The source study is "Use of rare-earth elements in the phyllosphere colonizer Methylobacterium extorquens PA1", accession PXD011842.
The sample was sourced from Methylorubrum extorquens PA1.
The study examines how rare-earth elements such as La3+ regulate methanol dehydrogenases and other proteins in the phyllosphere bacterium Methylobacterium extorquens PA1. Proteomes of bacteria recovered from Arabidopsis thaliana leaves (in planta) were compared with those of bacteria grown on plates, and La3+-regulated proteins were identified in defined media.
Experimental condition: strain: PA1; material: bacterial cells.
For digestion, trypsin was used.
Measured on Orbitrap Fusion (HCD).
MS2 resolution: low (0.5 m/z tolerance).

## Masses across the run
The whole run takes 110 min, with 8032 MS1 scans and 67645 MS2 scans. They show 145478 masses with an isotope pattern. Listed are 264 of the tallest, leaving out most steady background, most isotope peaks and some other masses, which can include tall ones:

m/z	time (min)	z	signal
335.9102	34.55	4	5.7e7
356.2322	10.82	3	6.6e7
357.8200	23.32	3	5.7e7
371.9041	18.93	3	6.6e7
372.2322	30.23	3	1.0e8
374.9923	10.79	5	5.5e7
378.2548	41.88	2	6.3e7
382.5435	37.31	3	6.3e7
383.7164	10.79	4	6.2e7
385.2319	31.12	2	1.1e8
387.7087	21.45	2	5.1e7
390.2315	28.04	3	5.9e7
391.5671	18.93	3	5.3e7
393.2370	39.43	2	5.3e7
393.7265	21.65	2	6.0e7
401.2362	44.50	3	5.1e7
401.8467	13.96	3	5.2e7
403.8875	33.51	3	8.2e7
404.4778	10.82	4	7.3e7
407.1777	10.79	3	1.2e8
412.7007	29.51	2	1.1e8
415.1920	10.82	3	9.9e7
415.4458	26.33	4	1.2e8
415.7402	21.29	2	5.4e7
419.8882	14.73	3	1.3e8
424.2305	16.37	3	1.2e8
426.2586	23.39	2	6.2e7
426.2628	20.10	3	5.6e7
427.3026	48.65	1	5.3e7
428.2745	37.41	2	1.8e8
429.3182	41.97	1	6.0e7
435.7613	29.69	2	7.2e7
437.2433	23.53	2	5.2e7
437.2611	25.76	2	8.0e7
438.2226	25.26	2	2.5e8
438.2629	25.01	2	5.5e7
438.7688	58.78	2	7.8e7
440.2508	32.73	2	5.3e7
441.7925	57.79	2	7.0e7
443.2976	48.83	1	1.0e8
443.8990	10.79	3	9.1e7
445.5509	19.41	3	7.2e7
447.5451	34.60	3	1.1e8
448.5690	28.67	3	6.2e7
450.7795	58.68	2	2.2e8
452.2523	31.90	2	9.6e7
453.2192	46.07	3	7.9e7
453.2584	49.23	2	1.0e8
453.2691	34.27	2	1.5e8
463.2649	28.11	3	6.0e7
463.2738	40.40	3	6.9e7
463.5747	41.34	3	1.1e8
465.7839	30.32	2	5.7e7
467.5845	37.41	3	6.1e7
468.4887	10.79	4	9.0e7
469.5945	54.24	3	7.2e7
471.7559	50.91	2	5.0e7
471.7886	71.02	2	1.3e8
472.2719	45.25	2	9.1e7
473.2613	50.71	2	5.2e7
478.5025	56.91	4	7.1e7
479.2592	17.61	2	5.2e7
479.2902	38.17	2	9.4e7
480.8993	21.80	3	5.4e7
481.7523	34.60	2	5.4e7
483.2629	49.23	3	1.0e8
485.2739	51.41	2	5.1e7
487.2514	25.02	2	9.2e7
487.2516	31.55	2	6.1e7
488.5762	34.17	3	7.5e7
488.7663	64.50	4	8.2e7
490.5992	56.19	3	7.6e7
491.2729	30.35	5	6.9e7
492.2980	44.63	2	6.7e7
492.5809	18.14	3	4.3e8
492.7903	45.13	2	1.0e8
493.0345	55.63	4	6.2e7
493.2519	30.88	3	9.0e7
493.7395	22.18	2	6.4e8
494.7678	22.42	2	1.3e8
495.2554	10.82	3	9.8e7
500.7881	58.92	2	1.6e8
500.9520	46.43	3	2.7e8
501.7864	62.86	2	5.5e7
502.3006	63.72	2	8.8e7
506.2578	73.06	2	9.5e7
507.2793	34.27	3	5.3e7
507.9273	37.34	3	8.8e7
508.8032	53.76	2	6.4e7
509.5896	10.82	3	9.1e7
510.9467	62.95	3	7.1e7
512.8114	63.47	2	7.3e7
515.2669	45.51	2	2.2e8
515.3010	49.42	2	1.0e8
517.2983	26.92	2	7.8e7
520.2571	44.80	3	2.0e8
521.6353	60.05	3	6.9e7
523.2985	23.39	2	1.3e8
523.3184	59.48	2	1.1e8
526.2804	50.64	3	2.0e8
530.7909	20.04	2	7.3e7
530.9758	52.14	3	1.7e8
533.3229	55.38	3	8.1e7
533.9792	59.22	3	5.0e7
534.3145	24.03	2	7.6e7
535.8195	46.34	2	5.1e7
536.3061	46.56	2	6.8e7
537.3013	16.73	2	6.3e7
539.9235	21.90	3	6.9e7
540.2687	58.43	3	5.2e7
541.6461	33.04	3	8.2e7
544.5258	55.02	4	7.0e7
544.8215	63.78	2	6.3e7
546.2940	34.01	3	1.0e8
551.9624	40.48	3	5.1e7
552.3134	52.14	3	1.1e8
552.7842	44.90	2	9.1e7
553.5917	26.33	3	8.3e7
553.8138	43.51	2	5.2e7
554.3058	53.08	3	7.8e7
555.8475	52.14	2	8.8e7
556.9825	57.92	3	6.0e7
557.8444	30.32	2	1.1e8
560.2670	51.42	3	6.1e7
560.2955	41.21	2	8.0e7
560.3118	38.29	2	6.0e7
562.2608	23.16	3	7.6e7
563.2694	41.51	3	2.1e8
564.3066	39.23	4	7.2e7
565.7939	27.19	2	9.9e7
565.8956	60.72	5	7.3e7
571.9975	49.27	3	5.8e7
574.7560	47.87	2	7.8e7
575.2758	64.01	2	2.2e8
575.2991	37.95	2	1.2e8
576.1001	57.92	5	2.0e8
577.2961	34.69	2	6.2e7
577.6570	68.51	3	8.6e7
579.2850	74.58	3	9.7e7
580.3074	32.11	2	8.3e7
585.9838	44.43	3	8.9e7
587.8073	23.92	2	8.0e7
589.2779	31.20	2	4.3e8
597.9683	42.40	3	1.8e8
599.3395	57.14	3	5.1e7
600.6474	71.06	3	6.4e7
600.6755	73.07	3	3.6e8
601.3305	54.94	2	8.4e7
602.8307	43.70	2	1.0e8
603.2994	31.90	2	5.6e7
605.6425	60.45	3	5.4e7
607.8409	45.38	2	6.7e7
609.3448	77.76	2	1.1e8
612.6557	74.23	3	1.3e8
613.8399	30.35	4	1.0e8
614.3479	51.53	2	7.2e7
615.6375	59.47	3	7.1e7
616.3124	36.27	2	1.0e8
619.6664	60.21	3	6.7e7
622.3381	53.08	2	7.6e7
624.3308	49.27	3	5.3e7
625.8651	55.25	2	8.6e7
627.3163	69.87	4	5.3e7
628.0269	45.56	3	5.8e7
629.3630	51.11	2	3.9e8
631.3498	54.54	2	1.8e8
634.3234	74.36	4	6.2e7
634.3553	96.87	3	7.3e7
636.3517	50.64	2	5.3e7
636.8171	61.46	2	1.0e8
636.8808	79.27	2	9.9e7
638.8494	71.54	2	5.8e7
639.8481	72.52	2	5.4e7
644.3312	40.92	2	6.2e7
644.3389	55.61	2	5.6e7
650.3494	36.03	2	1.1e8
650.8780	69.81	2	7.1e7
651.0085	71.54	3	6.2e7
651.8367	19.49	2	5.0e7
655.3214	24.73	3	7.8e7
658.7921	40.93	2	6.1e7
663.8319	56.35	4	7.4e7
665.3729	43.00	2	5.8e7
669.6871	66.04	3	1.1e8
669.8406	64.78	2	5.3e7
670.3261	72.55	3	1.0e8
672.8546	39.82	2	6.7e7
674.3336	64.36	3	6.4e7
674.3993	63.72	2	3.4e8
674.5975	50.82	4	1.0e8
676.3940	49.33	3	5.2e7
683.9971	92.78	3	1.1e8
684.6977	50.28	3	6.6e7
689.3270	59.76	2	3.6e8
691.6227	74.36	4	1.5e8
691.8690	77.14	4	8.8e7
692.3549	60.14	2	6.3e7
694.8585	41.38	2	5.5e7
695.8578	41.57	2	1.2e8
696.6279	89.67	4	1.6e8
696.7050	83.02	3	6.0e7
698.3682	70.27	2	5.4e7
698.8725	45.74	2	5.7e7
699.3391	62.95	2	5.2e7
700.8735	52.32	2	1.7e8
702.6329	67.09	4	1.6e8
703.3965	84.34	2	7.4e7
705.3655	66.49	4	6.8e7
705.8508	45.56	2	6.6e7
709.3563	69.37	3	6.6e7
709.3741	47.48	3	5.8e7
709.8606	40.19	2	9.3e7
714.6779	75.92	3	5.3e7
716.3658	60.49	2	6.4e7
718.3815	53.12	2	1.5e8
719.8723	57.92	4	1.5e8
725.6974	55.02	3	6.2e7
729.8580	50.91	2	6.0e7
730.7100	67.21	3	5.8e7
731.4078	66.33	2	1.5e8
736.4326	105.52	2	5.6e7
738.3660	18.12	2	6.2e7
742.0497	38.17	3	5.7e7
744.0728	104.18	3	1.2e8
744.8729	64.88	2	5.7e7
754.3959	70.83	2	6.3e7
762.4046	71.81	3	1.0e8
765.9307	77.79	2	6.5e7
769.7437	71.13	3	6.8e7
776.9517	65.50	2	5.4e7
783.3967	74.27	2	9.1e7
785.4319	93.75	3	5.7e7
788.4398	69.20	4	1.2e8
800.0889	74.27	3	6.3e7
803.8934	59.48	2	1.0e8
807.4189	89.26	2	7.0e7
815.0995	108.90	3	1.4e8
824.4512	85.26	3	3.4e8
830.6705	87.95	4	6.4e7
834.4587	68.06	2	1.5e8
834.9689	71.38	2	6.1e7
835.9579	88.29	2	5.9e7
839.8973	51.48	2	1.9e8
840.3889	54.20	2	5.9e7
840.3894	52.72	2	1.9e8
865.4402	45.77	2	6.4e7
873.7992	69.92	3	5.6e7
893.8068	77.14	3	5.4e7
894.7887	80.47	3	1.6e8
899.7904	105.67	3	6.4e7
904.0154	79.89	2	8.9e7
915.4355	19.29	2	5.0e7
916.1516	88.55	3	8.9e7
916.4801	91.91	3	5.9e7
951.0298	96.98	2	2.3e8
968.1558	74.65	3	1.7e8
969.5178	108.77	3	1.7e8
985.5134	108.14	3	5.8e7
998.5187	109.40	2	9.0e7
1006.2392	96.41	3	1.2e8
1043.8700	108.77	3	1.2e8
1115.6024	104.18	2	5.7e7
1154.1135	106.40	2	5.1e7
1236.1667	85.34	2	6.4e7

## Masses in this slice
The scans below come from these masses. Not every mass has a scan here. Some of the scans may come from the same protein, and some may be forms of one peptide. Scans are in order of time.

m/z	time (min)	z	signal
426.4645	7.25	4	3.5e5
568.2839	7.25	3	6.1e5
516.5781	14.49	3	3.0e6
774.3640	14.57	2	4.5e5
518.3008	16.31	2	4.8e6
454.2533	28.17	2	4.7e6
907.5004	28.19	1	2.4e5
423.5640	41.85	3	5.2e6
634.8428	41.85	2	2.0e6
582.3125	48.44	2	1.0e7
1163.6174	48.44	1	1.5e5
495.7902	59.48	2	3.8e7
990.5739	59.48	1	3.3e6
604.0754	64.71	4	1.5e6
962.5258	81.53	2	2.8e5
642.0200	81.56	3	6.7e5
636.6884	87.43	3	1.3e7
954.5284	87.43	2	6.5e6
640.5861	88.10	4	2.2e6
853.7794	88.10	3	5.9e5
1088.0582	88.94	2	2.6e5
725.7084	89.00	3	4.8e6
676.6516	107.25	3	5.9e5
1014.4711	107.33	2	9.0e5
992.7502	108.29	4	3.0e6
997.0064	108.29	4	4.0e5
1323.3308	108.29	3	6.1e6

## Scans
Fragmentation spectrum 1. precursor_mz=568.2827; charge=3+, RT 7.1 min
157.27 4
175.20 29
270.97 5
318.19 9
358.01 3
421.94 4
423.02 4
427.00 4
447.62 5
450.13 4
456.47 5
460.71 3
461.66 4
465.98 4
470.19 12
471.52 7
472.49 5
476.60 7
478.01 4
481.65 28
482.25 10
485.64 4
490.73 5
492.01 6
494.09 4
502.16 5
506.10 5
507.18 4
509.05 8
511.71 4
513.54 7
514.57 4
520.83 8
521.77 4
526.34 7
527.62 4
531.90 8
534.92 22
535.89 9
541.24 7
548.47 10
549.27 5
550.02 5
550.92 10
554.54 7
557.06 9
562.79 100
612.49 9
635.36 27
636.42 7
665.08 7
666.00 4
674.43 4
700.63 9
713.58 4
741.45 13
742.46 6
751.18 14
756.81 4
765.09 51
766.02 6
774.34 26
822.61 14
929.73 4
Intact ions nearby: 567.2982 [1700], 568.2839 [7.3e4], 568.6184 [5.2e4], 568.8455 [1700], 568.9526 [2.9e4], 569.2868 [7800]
Peak assignments:
175.20	y1 +R
635.36	y5
318.19	y5++
481.65	y8++ +NGR
674.43	y12++
470.19	b4
612.49	b6 +AA
741.45	b7 +E
534.92	b10++ +NGR
665.08	b12++ +PY
700.63	b13++ +A
765.09	b14++ +E
774.34	y14++ or y6-NH3
636.42	y5 13C
742.46	b7 13C
Interpretation: RAQNAAENGRPYAER (prob. 99%)

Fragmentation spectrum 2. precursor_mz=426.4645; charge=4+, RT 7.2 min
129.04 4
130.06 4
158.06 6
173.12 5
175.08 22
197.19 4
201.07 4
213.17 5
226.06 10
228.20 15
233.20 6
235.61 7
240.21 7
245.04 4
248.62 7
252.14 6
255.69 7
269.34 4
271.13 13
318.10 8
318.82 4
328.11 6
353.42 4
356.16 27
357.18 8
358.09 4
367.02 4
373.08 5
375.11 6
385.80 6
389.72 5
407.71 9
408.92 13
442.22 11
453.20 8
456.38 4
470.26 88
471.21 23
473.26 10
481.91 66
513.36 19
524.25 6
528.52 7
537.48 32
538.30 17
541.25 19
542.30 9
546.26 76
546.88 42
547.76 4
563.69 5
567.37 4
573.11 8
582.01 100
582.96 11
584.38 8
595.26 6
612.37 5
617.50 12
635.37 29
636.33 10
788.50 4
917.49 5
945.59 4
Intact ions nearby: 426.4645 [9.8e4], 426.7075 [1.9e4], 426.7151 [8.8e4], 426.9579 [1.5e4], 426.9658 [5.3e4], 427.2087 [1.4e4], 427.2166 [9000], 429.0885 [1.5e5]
The same neutral mass as scan 1, at another charge and at about the same time. Shared peaks include scan 1's b4, b6, y1, y5, y5++ and y8++.
Peak assignments:
175.08	y1 +R
375.11	y3 +AE
538.30	y4 +Y
635.37	y5 +P
318.10	y5++
481.91	y8++ +NGR
546.26	y9++ +E
582.01	y10++ +A
617.50	y11++ +A
228.20	b2 +RA
356.16	b3 +Q
470.26	b4 +N
235.61	b4++
541.25	b5 +A
271.13	b5++
612.37	b6 +A
158.06	y1-NH3
537.48	y9-H2O++
453.20	b4-NH3
524.25	b5-NH3
595.26	b6-NH3
129.04	a1
442.22	a4
513.36	a5
584.38	a6
471.21	b4 13C
542.30	b5 13C
636.33	y5 13C
Interpretation: RAQNAAENGRPYAER (prob. 99%)

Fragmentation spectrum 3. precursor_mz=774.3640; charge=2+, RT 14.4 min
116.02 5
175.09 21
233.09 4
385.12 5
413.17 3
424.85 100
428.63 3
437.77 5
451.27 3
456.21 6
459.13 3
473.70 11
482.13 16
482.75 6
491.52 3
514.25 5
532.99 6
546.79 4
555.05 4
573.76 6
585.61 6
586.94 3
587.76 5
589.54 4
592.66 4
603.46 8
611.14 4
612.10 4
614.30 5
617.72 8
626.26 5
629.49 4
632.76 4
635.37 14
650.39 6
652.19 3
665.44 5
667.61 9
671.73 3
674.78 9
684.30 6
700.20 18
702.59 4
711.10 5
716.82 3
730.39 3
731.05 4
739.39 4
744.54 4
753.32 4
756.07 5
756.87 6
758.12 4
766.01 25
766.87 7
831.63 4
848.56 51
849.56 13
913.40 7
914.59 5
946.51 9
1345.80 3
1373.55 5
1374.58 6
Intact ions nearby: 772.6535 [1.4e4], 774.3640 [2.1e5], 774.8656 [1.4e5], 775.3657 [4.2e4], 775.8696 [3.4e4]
Against scan 1, the neutral mass is about 155.11 Da lighter. Shared peaks include that scan's y1, y5, y8++ and y12++.
Peak assignments:
175.09	y1 +R
635.37	y5
848.56	y7 +GR
424.85	y7++
482.13	y8++ +N[Deamidated]
546.79	y9++ +E
674.78	y12++ +NAA
385.12	b4
456.21	b5 +A
700.20	b7 +EN[Deamidated]
913.40	b9 +GR
1373.55	b13
946.51	y8-NH3
739.39	b8-H2O
473.70	y8-H2O++ or y8-NH3++
849.56	y7 13C
914.59	b9 13C
Interpretation: AQNAAEN[Deamidated]GRPYAER (prob. 99%)

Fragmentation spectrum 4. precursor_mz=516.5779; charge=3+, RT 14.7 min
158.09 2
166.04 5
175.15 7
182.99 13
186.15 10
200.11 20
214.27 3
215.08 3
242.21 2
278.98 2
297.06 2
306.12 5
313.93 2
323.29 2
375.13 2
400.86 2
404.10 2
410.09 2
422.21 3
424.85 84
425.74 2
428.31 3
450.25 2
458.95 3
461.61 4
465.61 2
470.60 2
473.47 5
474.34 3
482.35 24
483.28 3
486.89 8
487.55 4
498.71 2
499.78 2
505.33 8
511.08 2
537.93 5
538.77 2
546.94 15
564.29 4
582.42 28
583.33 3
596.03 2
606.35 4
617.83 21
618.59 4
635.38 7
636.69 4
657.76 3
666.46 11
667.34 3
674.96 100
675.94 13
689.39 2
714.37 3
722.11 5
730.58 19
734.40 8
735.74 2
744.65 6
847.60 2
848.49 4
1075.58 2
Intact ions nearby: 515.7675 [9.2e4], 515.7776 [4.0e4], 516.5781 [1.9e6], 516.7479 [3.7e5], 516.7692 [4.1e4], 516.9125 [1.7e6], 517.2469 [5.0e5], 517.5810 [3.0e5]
Same neutral mass as scan 3, at another charge and at about the same time. Shared peaks include scan 3's y1, y5, y7, y7++, y8++, y9++ and y12++.
Peak assignments:
175.15	y1 +R
375.13	y3 +AE
635.38	y5 +PY
848.49	y7 +GR
424.85	y7++
482.35	y8++ +N[Deamidated]
546.94	y9++ +E
582.42	y10++ +A
617.83	y11++ +A
674.96	y12++ +N
200.11	b2 +AQ
182.99	b2-NH3
Interpretation: AQNAAEN[Deamidated]GRPYAER (prob. 99%)

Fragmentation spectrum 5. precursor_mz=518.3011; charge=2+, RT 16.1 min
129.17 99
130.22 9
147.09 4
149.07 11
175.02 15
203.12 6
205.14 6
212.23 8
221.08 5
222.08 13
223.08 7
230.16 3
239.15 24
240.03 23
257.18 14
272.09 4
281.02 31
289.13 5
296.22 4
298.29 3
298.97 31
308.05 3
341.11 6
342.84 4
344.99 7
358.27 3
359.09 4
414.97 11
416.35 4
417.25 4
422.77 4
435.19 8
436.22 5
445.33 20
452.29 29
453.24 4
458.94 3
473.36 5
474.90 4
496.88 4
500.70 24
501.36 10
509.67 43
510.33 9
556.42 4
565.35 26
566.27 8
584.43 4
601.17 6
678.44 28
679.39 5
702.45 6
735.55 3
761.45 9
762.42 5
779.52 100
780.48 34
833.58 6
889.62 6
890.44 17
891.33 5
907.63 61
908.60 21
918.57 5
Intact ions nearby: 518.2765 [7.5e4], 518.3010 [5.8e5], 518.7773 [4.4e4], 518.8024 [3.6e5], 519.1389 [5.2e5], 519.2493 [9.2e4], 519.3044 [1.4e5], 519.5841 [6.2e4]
Peak assignments:
175.02	y1 +R
289.13	y2 +N
452.29	y3 +Y
565.35	y4 +I
678.44	y5 +L
779.52	y6 +T
907.63	y7 +Q
257.18	b2 +KQ
358.27	b3 +T
584.43	b5 +LI
272.09	y2-NH3
435.19	y3-NH3
761.45	y6-H2O
889.62	y7-H2O
890.44	y7-NH3
445.33	y7-H2O++
239.15	b2-H2O
556.42	a5
509.67	precursor-H2O++
566.27	y4 13C
679.39	y5 13C
780.48	y6 13C
891.33	y7-NH3 13C
908.60	y7 13C
Interpretation: KQTLIYNR (prob. 99%)

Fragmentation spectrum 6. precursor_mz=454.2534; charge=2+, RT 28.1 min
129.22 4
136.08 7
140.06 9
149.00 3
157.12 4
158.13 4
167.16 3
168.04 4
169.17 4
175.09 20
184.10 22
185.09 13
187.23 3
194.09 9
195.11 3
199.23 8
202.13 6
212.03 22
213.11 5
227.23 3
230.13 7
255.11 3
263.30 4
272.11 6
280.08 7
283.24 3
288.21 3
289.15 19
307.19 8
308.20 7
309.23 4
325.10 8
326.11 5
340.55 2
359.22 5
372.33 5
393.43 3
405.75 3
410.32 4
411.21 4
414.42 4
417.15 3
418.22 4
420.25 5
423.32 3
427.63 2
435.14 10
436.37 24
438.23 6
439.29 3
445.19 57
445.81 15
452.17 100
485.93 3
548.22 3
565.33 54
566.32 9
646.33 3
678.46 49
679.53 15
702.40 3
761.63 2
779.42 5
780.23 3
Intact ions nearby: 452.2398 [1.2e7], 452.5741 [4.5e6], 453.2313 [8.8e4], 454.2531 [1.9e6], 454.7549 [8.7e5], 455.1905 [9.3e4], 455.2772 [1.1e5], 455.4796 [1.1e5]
Compared with scan 5, the neutral mass is about 128.10 Da lighter. Recurring here: that scan's y1, y2, y3, y4, y5 and y6. Moved by the same mass: that scan's b3 to 230.13 (b2 here).
Peak assignments:
175.09	y1 +R
289.15	y2 +N
452.17	y3 +Y
565.33	y4 +I
678.46	y5 +L
779.42	y6 +T
230.13	b2 +QT
157.12	y1-H2O
158.13	y1-NH3
272.11	y2-NH3
435.14	y3-NH3
212.03	b2-H2O
325.10	b3-H2O
438.23	b4-H2O
202.13	a2
445.19	precursor-H2O++
136.08	Imm-Y
566.32	y4 13C
679.53	y5 13C
780.23	y6 13C
Interpretation: QTLIYNR (prob. 99%)

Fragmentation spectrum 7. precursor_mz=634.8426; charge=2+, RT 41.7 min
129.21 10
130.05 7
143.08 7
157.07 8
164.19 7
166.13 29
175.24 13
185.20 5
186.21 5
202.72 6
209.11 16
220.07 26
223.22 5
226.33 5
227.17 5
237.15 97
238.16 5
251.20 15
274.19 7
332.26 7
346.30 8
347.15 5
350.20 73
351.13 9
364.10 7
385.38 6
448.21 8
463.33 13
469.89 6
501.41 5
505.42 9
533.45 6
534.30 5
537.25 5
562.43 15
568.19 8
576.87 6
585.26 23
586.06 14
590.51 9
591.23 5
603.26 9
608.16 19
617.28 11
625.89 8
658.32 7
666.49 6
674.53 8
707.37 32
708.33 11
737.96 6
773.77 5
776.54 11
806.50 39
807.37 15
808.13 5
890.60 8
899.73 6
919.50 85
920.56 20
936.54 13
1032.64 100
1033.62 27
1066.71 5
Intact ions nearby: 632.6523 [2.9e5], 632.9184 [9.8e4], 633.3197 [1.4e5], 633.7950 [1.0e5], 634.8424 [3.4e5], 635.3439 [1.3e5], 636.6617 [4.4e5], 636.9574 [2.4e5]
Peak assignments:
175.24	y1 +R
448.21	y4 +TGD
608.16	y5 +C[Carbamidomethyl]
707.37	y6 +V
806.50	y7 +V
919.50	y8 +L
1032.64	y9 +L
585.26	y10++ +H
237.15	b2 +VH
350.20	b3 +L
463.33	b4 +L
562.43	b5 +V
157.07	y1-H2O
591.23	y5-NH3
332.26	b3-H2O
209.11	a2
1066.71	a10
625.89	precursor-H2O++
351.13	b3 13C
708.33	y6 13C
807.37	y7 13C
920.56	y8 13C
1033.62	y9 13C
Interpretation: VHLLVVC[Carbamidomethyl]TGDR (prob. 99%)

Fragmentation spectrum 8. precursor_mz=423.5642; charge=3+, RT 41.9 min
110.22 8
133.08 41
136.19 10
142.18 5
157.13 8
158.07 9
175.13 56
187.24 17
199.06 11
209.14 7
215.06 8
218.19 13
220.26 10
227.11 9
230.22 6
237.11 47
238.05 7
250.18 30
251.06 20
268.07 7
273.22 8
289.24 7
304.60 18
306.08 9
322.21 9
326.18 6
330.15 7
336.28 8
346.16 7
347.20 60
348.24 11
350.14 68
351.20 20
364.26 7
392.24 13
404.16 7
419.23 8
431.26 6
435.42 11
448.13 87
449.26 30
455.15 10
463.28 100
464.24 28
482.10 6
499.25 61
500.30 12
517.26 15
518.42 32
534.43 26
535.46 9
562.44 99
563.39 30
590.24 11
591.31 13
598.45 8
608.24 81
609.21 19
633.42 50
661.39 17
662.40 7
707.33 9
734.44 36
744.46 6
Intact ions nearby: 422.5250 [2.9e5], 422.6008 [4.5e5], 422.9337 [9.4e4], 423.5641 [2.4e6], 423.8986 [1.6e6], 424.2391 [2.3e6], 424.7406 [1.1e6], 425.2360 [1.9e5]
The same neutral mass as scan 7, in a different charge state and at about the same time. The peaks in common include that scan's b2, b3, b4, b5, y1, y4, y5 and y6.
Peak assignments:
175.13	y1 +R
347.20	y3 +GD
448.13	y4 +T
608.24	y5 +C[Carbamidomethyl]
304.60	y5++
707.33	y6 +V
404.16	y7++ +V
517.26	y9++ +LL
237.11	b2 +VH
350.14	b3 +L
463.28	b4 +L
562.44	b5 +V
661.39	b6 +V
157.13	y1-H2O
158.07	y1-NH3
330.15	y3-NH3
431.26	y4-NH3
590.24	y5-H2O
209.14	a2
322.21	a3 or b6-H2O++
351.20	b3 13C
449.26	y4 13C
464.24	b4 13C
563.39	b5 13C
609.21	y5 13C
662.40	b6 13C
Interpretation: VHLLVVC[Carbamidomethyl]TGDR (prob. 99%)

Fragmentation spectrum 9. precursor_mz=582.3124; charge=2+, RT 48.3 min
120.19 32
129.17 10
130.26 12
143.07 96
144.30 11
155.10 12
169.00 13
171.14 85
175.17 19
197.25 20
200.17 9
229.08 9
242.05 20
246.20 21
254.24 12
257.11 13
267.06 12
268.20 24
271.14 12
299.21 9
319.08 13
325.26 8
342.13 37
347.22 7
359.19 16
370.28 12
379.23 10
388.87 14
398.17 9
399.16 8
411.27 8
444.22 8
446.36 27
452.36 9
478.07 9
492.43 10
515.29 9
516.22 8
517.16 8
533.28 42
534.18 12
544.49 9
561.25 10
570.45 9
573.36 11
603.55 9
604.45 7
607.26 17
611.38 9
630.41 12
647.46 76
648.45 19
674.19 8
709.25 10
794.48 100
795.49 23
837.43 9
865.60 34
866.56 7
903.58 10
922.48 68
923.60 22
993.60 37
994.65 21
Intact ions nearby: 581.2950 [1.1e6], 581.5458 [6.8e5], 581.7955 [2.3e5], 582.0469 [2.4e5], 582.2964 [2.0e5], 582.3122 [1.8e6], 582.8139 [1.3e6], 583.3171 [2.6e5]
Peak assignments:
175.17	y1 +R
246.20	y2 +A
359.19	y3 +I
446.36	y4 +S
533.28	y5 +S
647.46	y6 +N
794.48	y7 +F
865.60	y8 +A
922.48	y9 +G
993.60	y10 +A
171.14	b2 +GL
242.05	b3 +A
299.21	b4 +G
370.28	b5 +A
515.29	y5-H2O
630.41	y6-NH3
143.07	a2
271.14	a4
573.36	precursor-H2O++
120.19	Imm-F
534.18	y5 13C
648.45	y6 13C
795.49	y7 13C
866.56	y8 13C
923.60	y9 13C
994.65	y10 13C
Interpretation: GLAGAFNSSIAR (prob. 99%)

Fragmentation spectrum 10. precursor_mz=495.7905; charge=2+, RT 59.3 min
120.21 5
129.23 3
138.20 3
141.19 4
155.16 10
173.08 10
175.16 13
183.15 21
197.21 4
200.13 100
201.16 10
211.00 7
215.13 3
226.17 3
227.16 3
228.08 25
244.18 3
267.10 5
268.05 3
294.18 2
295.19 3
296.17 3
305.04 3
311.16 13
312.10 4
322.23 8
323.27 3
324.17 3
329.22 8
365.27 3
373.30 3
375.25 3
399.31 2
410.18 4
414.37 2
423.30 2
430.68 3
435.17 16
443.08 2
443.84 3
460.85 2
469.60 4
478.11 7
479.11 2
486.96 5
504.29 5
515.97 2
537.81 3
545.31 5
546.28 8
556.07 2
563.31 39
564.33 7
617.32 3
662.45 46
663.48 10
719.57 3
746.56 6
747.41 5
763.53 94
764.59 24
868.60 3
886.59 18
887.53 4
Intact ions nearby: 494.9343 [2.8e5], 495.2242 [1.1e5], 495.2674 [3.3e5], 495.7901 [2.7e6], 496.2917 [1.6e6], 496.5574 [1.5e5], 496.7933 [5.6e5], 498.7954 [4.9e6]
Peak assignments:
175.16	y1 +R
322.23	y2 +F
435.17	y3 +I
563.31	y4 +Q
662.45	y5 +V
763.53	y6 +T
228.08	b2 +NL
329.22	b3 +T
545.31	y4-H2O
546.28	y4-NH3
311.16	b3-H2O
410.18	b4-H2O
200.13	a2
120.21	Imm-F
564.33	y4 13C
663.48	y5 13C
764.59	y6 13C
Interpretation: NLTVQIFR (prob. 99%)

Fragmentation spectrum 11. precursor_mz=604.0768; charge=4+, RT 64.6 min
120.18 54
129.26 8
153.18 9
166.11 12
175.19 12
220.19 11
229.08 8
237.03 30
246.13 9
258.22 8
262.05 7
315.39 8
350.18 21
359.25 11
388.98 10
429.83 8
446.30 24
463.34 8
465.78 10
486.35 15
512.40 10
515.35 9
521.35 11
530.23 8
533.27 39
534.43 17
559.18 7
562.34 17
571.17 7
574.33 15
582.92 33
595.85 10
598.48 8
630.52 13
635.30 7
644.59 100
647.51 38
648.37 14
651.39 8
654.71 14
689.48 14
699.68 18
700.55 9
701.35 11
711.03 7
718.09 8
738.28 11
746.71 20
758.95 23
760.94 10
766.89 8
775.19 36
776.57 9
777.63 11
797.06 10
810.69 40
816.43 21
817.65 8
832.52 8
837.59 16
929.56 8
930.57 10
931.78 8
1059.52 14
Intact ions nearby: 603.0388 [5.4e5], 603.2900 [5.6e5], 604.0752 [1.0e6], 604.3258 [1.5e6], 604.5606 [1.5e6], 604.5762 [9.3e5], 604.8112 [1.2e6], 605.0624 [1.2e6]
Against scan 8, the neutral mass is about 1144.61 Da heavier. The peaks in common include scan 8's b2, b3, b4, b5 and y1.
Peak assignments:
175.19	y1 +R
246.13	y2 +A
359.25	y3 +I
446.30	y4 +S
533.27	y5 +S
647.51	y6 +N
718.09	y14++
797.06	y16++ +TG
237.03	b2 +VH
350.18	b3 +L
463.34	b4 +L
562.34	b5 +V
654.71	b12++
711.03	b13++ +L
775.19	b15++ +AG
810.69	b16++ +A
229.08	y2-NH3
515.35	y5-H2O
746.71	y15++ or b14++
120.18	Imm-F
534.43	y5 13C
648.37	y6 13C
Interpretation: VHLLVVC[Carbamidomethyl]TGDRGLAGAFNSSIAR (prob. 99%)

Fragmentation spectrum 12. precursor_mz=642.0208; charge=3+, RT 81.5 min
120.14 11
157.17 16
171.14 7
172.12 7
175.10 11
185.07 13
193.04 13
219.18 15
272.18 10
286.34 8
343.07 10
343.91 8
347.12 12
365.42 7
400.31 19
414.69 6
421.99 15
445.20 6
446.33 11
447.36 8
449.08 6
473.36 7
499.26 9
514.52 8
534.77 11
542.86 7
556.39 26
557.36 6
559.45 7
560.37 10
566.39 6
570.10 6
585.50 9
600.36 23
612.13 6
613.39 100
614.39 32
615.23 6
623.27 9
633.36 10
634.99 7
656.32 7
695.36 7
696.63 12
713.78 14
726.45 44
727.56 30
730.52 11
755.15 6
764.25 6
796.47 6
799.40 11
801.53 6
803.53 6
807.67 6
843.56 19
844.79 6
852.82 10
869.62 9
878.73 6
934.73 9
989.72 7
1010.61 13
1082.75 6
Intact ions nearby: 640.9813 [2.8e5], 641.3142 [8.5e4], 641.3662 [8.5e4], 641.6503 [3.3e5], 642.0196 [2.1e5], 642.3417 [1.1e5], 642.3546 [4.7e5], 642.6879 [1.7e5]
Peak assignments:
175.10	y1 +R
272.18	y2 +P
172.12	y3++ +A
400.31	y4 +G
499.26	y5 +V
556.39	y6 +G
613.39	y7 +G
726.45	y8 +I
1010.61	y11 +GNL
219.18	b2 +M[Oxidation]A
347.12	b3 +Q
446.33	b4 +V
559.45	b5 +L
730.52	b7 +GN
843.56	b8 +L
656.32	b13++
713.78	b15++ +GG
157.17	y1-H2O
120.14	a1
557.36	y6 13C
614.39	y7 13C
Interpretation: M[Oxidation]AQVLGNLAGNLIGGVGAPR (prob. 99%)

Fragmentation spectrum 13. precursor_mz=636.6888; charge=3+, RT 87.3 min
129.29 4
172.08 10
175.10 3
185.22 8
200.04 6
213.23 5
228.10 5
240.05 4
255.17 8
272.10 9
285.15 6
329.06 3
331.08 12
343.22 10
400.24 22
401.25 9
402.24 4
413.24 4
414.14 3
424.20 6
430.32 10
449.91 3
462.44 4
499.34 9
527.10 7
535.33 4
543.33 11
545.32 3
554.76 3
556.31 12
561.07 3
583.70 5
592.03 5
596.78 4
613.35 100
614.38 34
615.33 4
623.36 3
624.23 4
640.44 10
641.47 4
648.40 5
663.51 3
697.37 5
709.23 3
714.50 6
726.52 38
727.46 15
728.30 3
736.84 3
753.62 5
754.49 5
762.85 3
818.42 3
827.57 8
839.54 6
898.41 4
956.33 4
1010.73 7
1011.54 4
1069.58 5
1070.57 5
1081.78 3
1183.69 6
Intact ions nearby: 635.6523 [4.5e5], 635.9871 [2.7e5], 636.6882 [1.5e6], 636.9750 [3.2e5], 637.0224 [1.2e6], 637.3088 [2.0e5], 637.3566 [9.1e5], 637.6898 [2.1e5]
Against scan 12, this peptide measures about 16.00 Da lighter. Shared peaks include that scan's y3++, y4, y5, y6, y7, y8 and y11. Moved by the same mass: scan 12's b3 to 331.08, b4 to 430.32, b5 to 543.33, b7 to 714.50, b8 to 827.57.
Peak assignments:
343.22	y3 +APR
172.08	y3++
400.24	y4 +G
499.34	y5 +V
556.31	y6 +G
613.35	y7 +G
726.52	y8 +I
839.54	y9 +L
1010.73	y11 +GN
1081.78	y12 +A
331.08	b3 +MAQ
430.32	b4 +V
543.33	b5 +L
714.50	b7 +GN
827.57	b8 +L
1069.58	b11 +AGN
535.33	b11++
592.03	b12++ +L
648.40	b13++ +I
255.17	y2-NH3
413.24	b4-NH3
697.37	b7-NH3
272.10	y2 or b5++
614.38	y7 13C
727.46	y8 13C
1011.54	y11 13C
Interpretation: MAQVLGNLAGNLIGGVGAPR (prob. 99%)

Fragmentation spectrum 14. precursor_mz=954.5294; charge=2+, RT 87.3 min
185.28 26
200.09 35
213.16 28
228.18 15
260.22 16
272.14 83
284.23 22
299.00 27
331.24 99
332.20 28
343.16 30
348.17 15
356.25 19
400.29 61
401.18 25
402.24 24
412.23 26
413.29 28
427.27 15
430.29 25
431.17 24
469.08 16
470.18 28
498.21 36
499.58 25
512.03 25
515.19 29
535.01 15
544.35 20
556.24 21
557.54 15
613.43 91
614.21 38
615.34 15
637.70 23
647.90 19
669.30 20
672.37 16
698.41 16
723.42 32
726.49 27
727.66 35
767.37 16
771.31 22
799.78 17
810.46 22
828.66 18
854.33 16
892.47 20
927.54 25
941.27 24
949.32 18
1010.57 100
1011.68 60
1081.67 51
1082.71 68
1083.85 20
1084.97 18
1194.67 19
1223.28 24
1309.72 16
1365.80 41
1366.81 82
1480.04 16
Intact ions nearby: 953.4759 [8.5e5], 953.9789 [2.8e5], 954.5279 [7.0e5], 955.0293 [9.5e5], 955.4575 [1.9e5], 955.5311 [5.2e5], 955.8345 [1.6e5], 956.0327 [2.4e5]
Same neutral mass as scan 13, at another charge and at about the same time. Shared peaks include that scan's b4, y3, y4, y6, y7, y8, y11 and y12.
Peak assignments:
272.14	y2 +PR
343.16	y3 +A
400.29	y4 +G
556.24	y6 +GV
613.43	y7 +G
726.49	y8 +I
1010.57	y11 +GNL
1081.67	y12 +A
1194.67	y13 +L
1365.80	y15 +GN
331.24	b3 +MAQ
430.29	b4 +V
185.28	b2-H2O
412.23	b4-H2O
413.29	b4-NH3
810.46	b8-NH3
927.54	a10
1011.68	y11 13C
Interpretation: MAQVLGNLAGNLIGGVGAPR (prob. 99%)

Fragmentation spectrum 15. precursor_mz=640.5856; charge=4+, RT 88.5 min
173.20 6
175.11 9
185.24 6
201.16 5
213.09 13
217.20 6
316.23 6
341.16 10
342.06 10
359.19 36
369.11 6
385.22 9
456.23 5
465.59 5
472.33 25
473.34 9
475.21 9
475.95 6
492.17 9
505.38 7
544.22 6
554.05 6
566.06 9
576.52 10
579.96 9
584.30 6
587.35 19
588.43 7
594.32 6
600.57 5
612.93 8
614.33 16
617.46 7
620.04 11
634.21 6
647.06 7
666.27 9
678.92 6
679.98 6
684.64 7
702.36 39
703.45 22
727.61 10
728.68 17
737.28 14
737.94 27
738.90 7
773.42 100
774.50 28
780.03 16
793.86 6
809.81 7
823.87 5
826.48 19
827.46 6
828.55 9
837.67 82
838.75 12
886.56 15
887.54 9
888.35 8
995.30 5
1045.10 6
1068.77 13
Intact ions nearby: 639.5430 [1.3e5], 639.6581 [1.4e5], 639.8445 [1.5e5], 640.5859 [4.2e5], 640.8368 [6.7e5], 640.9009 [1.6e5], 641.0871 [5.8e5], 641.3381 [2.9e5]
Peak assignments:
175.11	y1 +R
359.19	y3 +LA
472.33	y4 +I
587.35	y5 +D
702.36	y6 +D
773.42	y7 +A
886.56	y8 +I
385.22	b3 +DIR
737.28	b13++
492.17	b13+++
837.67	b15++ +AE
341.16	y3-H2O
828.55	b15-H2O++
201.16	a2
473.34	y4 13C
588.43	y5 13C
703.45	y6 13C
774.50	y7 13C
887.54	y8 13C
Interpretation: DIRGNKPVDYPFAAEIADDILAR (prob. 99%)

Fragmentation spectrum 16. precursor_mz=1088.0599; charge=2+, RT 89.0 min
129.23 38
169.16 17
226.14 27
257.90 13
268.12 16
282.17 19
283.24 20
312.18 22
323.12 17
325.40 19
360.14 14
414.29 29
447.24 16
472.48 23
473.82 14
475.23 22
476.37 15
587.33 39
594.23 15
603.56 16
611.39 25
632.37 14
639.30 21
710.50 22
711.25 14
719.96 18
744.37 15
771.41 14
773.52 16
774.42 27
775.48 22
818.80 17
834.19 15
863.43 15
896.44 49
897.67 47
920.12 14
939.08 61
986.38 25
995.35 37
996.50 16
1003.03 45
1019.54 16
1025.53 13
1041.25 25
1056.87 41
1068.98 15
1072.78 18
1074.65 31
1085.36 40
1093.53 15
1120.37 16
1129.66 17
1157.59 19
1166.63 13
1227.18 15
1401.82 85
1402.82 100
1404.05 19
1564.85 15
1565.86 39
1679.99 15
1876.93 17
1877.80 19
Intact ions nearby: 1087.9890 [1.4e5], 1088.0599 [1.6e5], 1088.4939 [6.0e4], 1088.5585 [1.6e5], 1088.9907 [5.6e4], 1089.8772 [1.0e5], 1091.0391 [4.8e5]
Against scan 15, the neutral mass is about 384.21 Da lighter. Shared peaks include that scan's y4, y5 and y7.
Peak assignments:
472.48	y4
587.33	y5 +D
773.52	y7 +AD
1157.59	y11
1401.82	y13 +PF
1564.85	y14 +Y
1679.99	y15 +D
611.39	b6
774.42	b7 +Y
1402.82	b13
282.17	b3-H2O
283.24	b3-NH3
594.23	b6-NH3
Interpretation: GNKPVDYPFAAEIADDILAR (prob. 90%)

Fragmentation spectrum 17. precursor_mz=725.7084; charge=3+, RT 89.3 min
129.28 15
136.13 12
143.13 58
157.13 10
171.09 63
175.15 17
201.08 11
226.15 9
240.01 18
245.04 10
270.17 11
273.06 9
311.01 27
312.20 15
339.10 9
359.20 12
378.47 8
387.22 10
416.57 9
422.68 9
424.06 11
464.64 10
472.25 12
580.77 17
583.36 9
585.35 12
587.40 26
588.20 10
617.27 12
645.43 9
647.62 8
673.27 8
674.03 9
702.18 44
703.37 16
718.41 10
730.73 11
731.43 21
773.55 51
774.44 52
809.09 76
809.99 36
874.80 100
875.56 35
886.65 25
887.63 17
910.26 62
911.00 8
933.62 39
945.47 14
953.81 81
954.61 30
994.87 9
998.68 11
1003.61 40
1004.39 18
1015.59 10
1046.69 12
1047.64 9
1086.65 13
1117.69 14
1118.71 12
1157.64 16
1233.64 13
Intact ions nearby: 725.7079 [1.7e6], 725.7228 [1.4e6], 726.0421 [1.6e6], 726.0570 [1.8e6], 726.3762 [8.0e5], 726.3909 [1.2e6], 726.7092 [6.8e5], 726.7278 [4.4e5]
The same neutral mass as scan 16, at another charge and at about the same time. Shared peaks include that scan's b7, y4, y5, y7 and y11.
Peak assignments:
175.15	y1 +R
359.20	y3 +LA
472.25	y4 +I
587.40	y5 +D
773.55	y7 +AD
387.22	y7++
886.65	y8 +I
1015.59	y9 +E
1086.65	y10 +A
1157.64	y11 +A
774.44	b7
580.77	b11++
645.43	b12++ +E
702.18	b13++ +I
157.13	y1-H2O
583.36	a6
136.13	Imm-Y
887.63	y8 13C
Interpretation: GNKPVDYPFAAEIADDILAR (prob. 99%)

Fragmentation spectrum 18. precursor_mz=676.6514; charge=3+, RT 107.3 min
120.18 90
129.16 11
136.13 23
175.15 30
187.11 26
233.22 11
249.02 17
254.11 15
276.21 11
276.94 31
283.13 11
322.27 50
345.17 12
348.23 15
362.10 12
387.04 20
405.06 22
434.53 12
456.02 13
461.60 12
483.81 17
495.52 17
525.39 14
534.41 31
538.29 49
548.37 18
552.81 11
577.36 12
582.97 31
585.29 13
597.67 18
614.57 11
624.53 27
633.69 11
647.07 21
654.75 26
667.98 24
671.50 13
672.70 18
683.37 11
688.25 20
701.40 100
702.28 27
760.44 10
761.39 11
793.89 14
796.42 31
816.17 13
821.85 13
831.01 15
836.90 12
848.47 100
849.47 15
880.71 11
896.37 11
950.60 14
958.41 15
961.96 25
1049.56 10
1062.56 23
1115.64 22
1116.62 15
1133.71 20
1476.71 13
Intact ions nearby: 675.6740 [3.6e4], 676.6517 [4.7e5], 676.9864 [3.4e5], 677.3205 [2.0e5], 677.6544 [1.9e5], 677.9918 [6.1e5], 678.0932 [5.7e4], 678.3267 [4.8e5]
Peak assignments:
175.15	y1 +R
322.27	y2 +F
538.29	y4 +SE
701.40	y5 +Y
848.47	y6 +F
1062.56	y8 +TL
1133.71	y9 +A
348.23	b3 +FEA
796.42	b7
483.81	b9++ +VA
534.41	b10++ +T
683.37	y5-H2O
1115.64	y9-H2O
1049.56	b10-H2O
525.39	b10-H2O++
120.18	Imm-F
136.13	Imm-Y
702.28	y5 13C
849.47	y6 13C
1116.62	y9-H2O 13C
Interpretation: FEAGEFDVATLFYSEFR (prob. 99%)

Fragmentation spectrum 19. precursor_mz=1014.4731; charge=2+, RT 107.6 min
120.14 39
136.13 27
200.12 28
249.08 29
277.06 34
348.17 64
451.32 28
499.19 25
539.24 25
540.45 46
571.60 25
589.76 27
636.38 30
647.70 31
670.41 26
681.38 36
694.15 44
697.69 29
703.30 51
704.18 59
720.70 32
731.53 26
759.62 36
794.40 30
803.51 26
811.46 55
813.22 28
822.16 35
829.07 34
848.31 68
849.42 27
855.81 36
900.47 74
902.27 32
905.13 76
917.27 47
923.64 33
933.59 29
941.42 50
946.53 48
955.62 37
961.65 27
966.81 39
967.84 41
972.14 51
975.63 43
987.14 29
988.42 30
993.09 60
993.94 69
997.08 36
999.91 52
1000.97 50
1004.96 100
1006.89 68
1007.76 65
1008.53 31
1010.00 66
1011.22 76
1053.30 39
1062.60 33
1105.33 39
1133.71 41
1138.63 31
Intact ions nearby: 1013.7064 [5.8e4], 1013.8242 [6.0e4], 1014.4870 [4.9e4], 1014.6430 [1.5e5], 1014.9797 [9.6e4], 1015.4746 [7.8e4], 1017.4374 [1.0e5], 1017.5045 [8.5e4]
The same neutral mass as scan 18, at another charge and at about the same time. The peaks in common include scan 18's b3, y6, y8 and y9.
Peak assignments:
451.32	y3 +EFR
848.31	y6 +FYS
961.65	y7 +L
1062.60	y8 +T
1133.71	y9 +A
277.06	b2 +FE
348.17	b3 +A
681.38	b6 +GEF
803.51	y13-H2O++
249.08	a2
136.13	Imm-Y
849.42	y6 13C
Interpretation: FEAGEFDVATLFYSEFR (prob. 99%)

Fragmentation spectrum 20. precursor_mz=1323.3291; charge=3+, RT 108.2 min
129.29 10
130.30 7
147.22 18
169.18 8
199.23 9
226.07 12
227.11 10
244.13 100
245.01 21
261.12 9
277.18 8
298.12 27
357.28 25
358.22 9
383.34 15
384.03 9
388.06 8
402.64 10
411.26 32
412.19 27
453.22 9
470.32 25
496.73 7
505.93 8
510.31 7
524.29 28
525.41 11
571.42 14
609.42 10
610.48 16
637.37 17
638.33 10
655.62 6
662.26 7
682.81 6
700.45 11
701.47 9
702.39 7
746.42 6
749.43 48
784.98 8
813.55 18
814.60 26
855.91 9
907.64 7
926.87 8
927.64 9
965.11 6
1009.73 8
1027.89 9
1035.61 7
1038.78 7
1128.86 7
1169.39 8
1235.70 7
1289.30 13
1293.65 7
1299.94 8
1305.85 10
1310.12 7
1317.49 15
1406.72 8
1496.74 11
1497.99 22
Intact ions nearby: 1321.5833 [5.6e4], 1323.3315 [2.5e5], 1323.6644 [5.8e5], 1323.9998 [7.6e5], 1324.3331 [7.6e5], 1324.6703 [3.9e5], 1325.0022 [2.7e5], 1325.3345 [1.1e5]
Peak assignments:
147.22	y1 +K
244.13	y2 +P
357.28	y3 +L
470.32	y4 +L
571.42	y5 +T
700.45	y6 +E
1496.74	y13
524.29	b5
637.37	b6 +L
1035.61	b10
1406.72	b15
226.07	y2-H2O
453.22	y4-NH3
199.23	a2
609.42	a6
813.55	y7 or y14++
1317.49	precursor-H2O+++
358.22	y3 13C
525.41	b5 13C
Interpretation: LIPAELPTAEGAAATGAGSDAAMEFEPNEETILETLLPK (prob. 90%)

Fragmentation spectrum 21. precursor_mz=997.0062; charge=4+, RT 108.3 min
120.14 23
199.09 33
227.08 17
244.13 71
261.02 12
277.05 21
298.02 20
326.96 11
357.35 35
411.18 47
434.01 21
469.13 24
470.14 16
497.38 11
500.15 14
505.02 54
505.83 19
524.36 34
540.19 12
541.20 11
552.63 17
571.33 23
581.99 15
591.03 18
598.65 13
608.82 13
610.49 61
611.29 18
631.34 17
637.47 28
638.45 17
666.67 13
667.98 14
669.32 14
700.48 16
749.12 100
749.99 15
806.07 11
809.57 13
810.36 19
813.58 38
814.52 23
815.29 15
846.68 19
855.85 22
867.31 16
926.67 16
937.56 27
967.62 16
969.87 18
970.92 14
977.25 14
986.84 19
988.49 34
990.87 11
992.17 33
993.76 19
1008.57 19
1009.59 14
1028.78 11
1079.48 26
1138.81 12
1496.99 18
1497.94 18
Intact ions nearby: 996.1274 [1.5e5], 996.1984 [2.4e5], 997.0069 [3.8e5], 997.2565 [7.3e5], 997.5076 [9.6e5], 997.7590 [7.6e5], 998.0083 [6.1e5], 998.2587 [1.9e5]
Peak assignments:
244.13	y2 +PK
357.35	y3 +L
571.33	y5 +TL
700.48	y6 +E
813.58	y7 +L
926.67	y8 +I
1496.99	y13
749.12	y13++
524.36	b5
637.47	b6 +L
199.09	a2
992.17	precursor-H2O++++
120.14	Imm-F
814.52	y7 13C
1497.94	y13 13C
Interpretation: LIPAELPTAEGAAATGAGSDAAM[Oxidation]EFEPNEETILETLLPK with an M+1 precursor (prob. 45%); or LIPAELPTAEGASATGAGSDAAMEFEPNEETILETLLPK with an M+1 precursor (prob. 40%); or none of these (prob. 15%)
More than one peptide fits the precursor and some of the fragments.

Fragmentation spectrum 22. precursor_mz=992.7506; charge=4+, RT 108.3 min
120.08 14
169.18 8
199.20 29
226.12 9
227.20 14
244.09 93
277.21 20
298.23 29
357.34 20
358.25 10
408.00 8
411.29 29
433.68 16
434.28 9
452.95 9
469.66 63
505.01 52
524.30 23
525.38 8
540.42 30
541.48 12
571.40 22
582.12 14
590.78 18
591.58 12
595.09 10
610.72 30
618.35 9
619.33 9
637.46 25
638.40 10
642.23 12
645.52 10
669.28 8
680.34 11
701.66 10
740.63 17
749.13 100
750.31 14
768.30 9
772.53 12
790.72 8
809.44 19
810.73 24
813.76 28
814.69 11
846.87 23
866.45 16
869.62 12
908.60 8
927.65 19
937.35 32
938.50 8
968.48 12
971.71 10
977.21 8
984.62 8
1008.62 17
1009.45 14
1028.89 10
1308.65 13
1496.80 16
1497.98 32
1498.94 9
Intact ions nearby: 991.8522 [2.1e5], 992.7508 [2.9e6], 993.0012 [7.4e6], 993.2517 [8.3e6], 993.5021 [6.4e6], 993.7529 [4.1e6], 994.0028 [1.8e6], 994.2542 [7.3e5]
Same neutral mass as scan 20, at another charge and at about the same time. The peaks in common include scan 20's b5, b6, y2, y3, y5 and y13.
Peak assignments:
244.09	y2 +PK
357.34	y3 +L
571.40	y5 +TL
1496.80	y13
749.13	y13++
227.20	b2 +LI
524.30	b5 +PAE
637.46	b6 +L
968.48	b22++
226.12	y2-H2O
908.60	y8-H2O
199.20	a2
120.08	Imm-F
525.38	b5 13C
638.40	b6 13C
Interpretation: LIPAELPTAEGAAATGAGSDAAMEFEPNEETILETLLPK (prob. 60%); or none of these (prob. 40%)

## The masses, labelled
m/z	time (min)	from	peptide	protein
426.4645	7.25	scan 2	RAQNAAENGRPYAER	atpG
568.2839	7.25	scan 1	RAQNAAENGRPYAER	atpG
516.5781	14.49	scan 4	AQNAAEN[Deamidated]GRPYAER	atpG
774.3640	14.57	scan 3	AQNAAEN[Deamidated]GRPYAER	atpG
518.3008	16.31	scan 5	KQTLIYNR	atpG
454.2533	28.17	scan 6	QTLIYNR	atpG
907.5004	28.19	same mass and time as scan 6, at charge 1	QTLIYNR	atpG
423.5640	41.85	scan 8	VHLLVVC[Carbamidomethyl]TGDR	atpG
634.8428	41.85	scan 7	VHLLVVC[Carbamidomethyl]TGDR	atpG
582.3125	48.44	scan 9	GLAGAFNSSIAR	atpG
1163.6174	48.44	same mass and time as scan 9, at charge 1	GLAGAFNSSIAR	atpG
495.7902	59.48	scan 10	NLTVQIFR	atpG
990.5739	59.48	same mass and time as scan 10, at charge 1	NLTVQIFR	atpG
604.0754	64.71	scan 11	VHLLVVC[Carbamidomethyl]TGDRGLAGAFNSSIAR	atpG
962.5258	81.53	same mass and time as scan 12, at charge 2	M[Oxidation]AQVLGNLAGNLIGGVGAPR	atpG
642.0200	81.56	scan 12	M[Oxidation]AQVLGNLAGNLIGGVGAPR	atpG
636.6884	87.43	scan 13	MAQVLGNLAGNLIGGVGAPR	atpG
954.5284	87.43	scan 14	MAQVLGNLAGNLIGGVGAPR	atpG
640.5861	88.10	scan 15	DIRGNKPVDYPFAAEIADDILAR	atpG
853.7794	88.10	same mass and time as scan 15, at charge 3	DIRGNKPVDYPFAAEIADDILAR	atpG
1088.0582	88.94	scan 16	GNKPVDYPFAAEIADDILAR	atpG
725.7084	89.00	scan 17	GNKPVDYPFAAEIADDILAR	atpG
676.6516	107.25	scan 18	FEAGEFDVATLFYSEFR	atpG
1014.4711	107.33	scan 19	FEAGEFDVATLFYSEFR	atpG
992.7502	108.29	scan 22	LIPAELPTAEGAAATGAGSDAAMEFEPNEETILETLLPK (uncertain)	atpG, if the peptide is right
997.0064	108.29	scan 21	LIPAELPTAEGAAATGAGSDAAM[Oxidation]EFEPNEETILETLLPK with an M+1 precursor (only a guess)	atpG, if the peptide is right
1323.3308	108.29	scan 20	LIPAELPTAEGAAATGAGSDAAMEFEPNEETILETLLPK	atpG

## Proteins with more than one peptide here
- Scans 1, 2, 3, 4, 5, 6, 7, 8, 9, 10, 11, 12, 13, 14, 15, 16, 17, 18, 19 and 20: 13 peptides of ATP synthase gamma chain (atpG, A9W2R2, Methylorubrum extorquens). These scans cover residues 34-68, 78-100, 142-181, 193-239 and 269-276 of its 296 residues. Scans 21 and 22 may belong here too.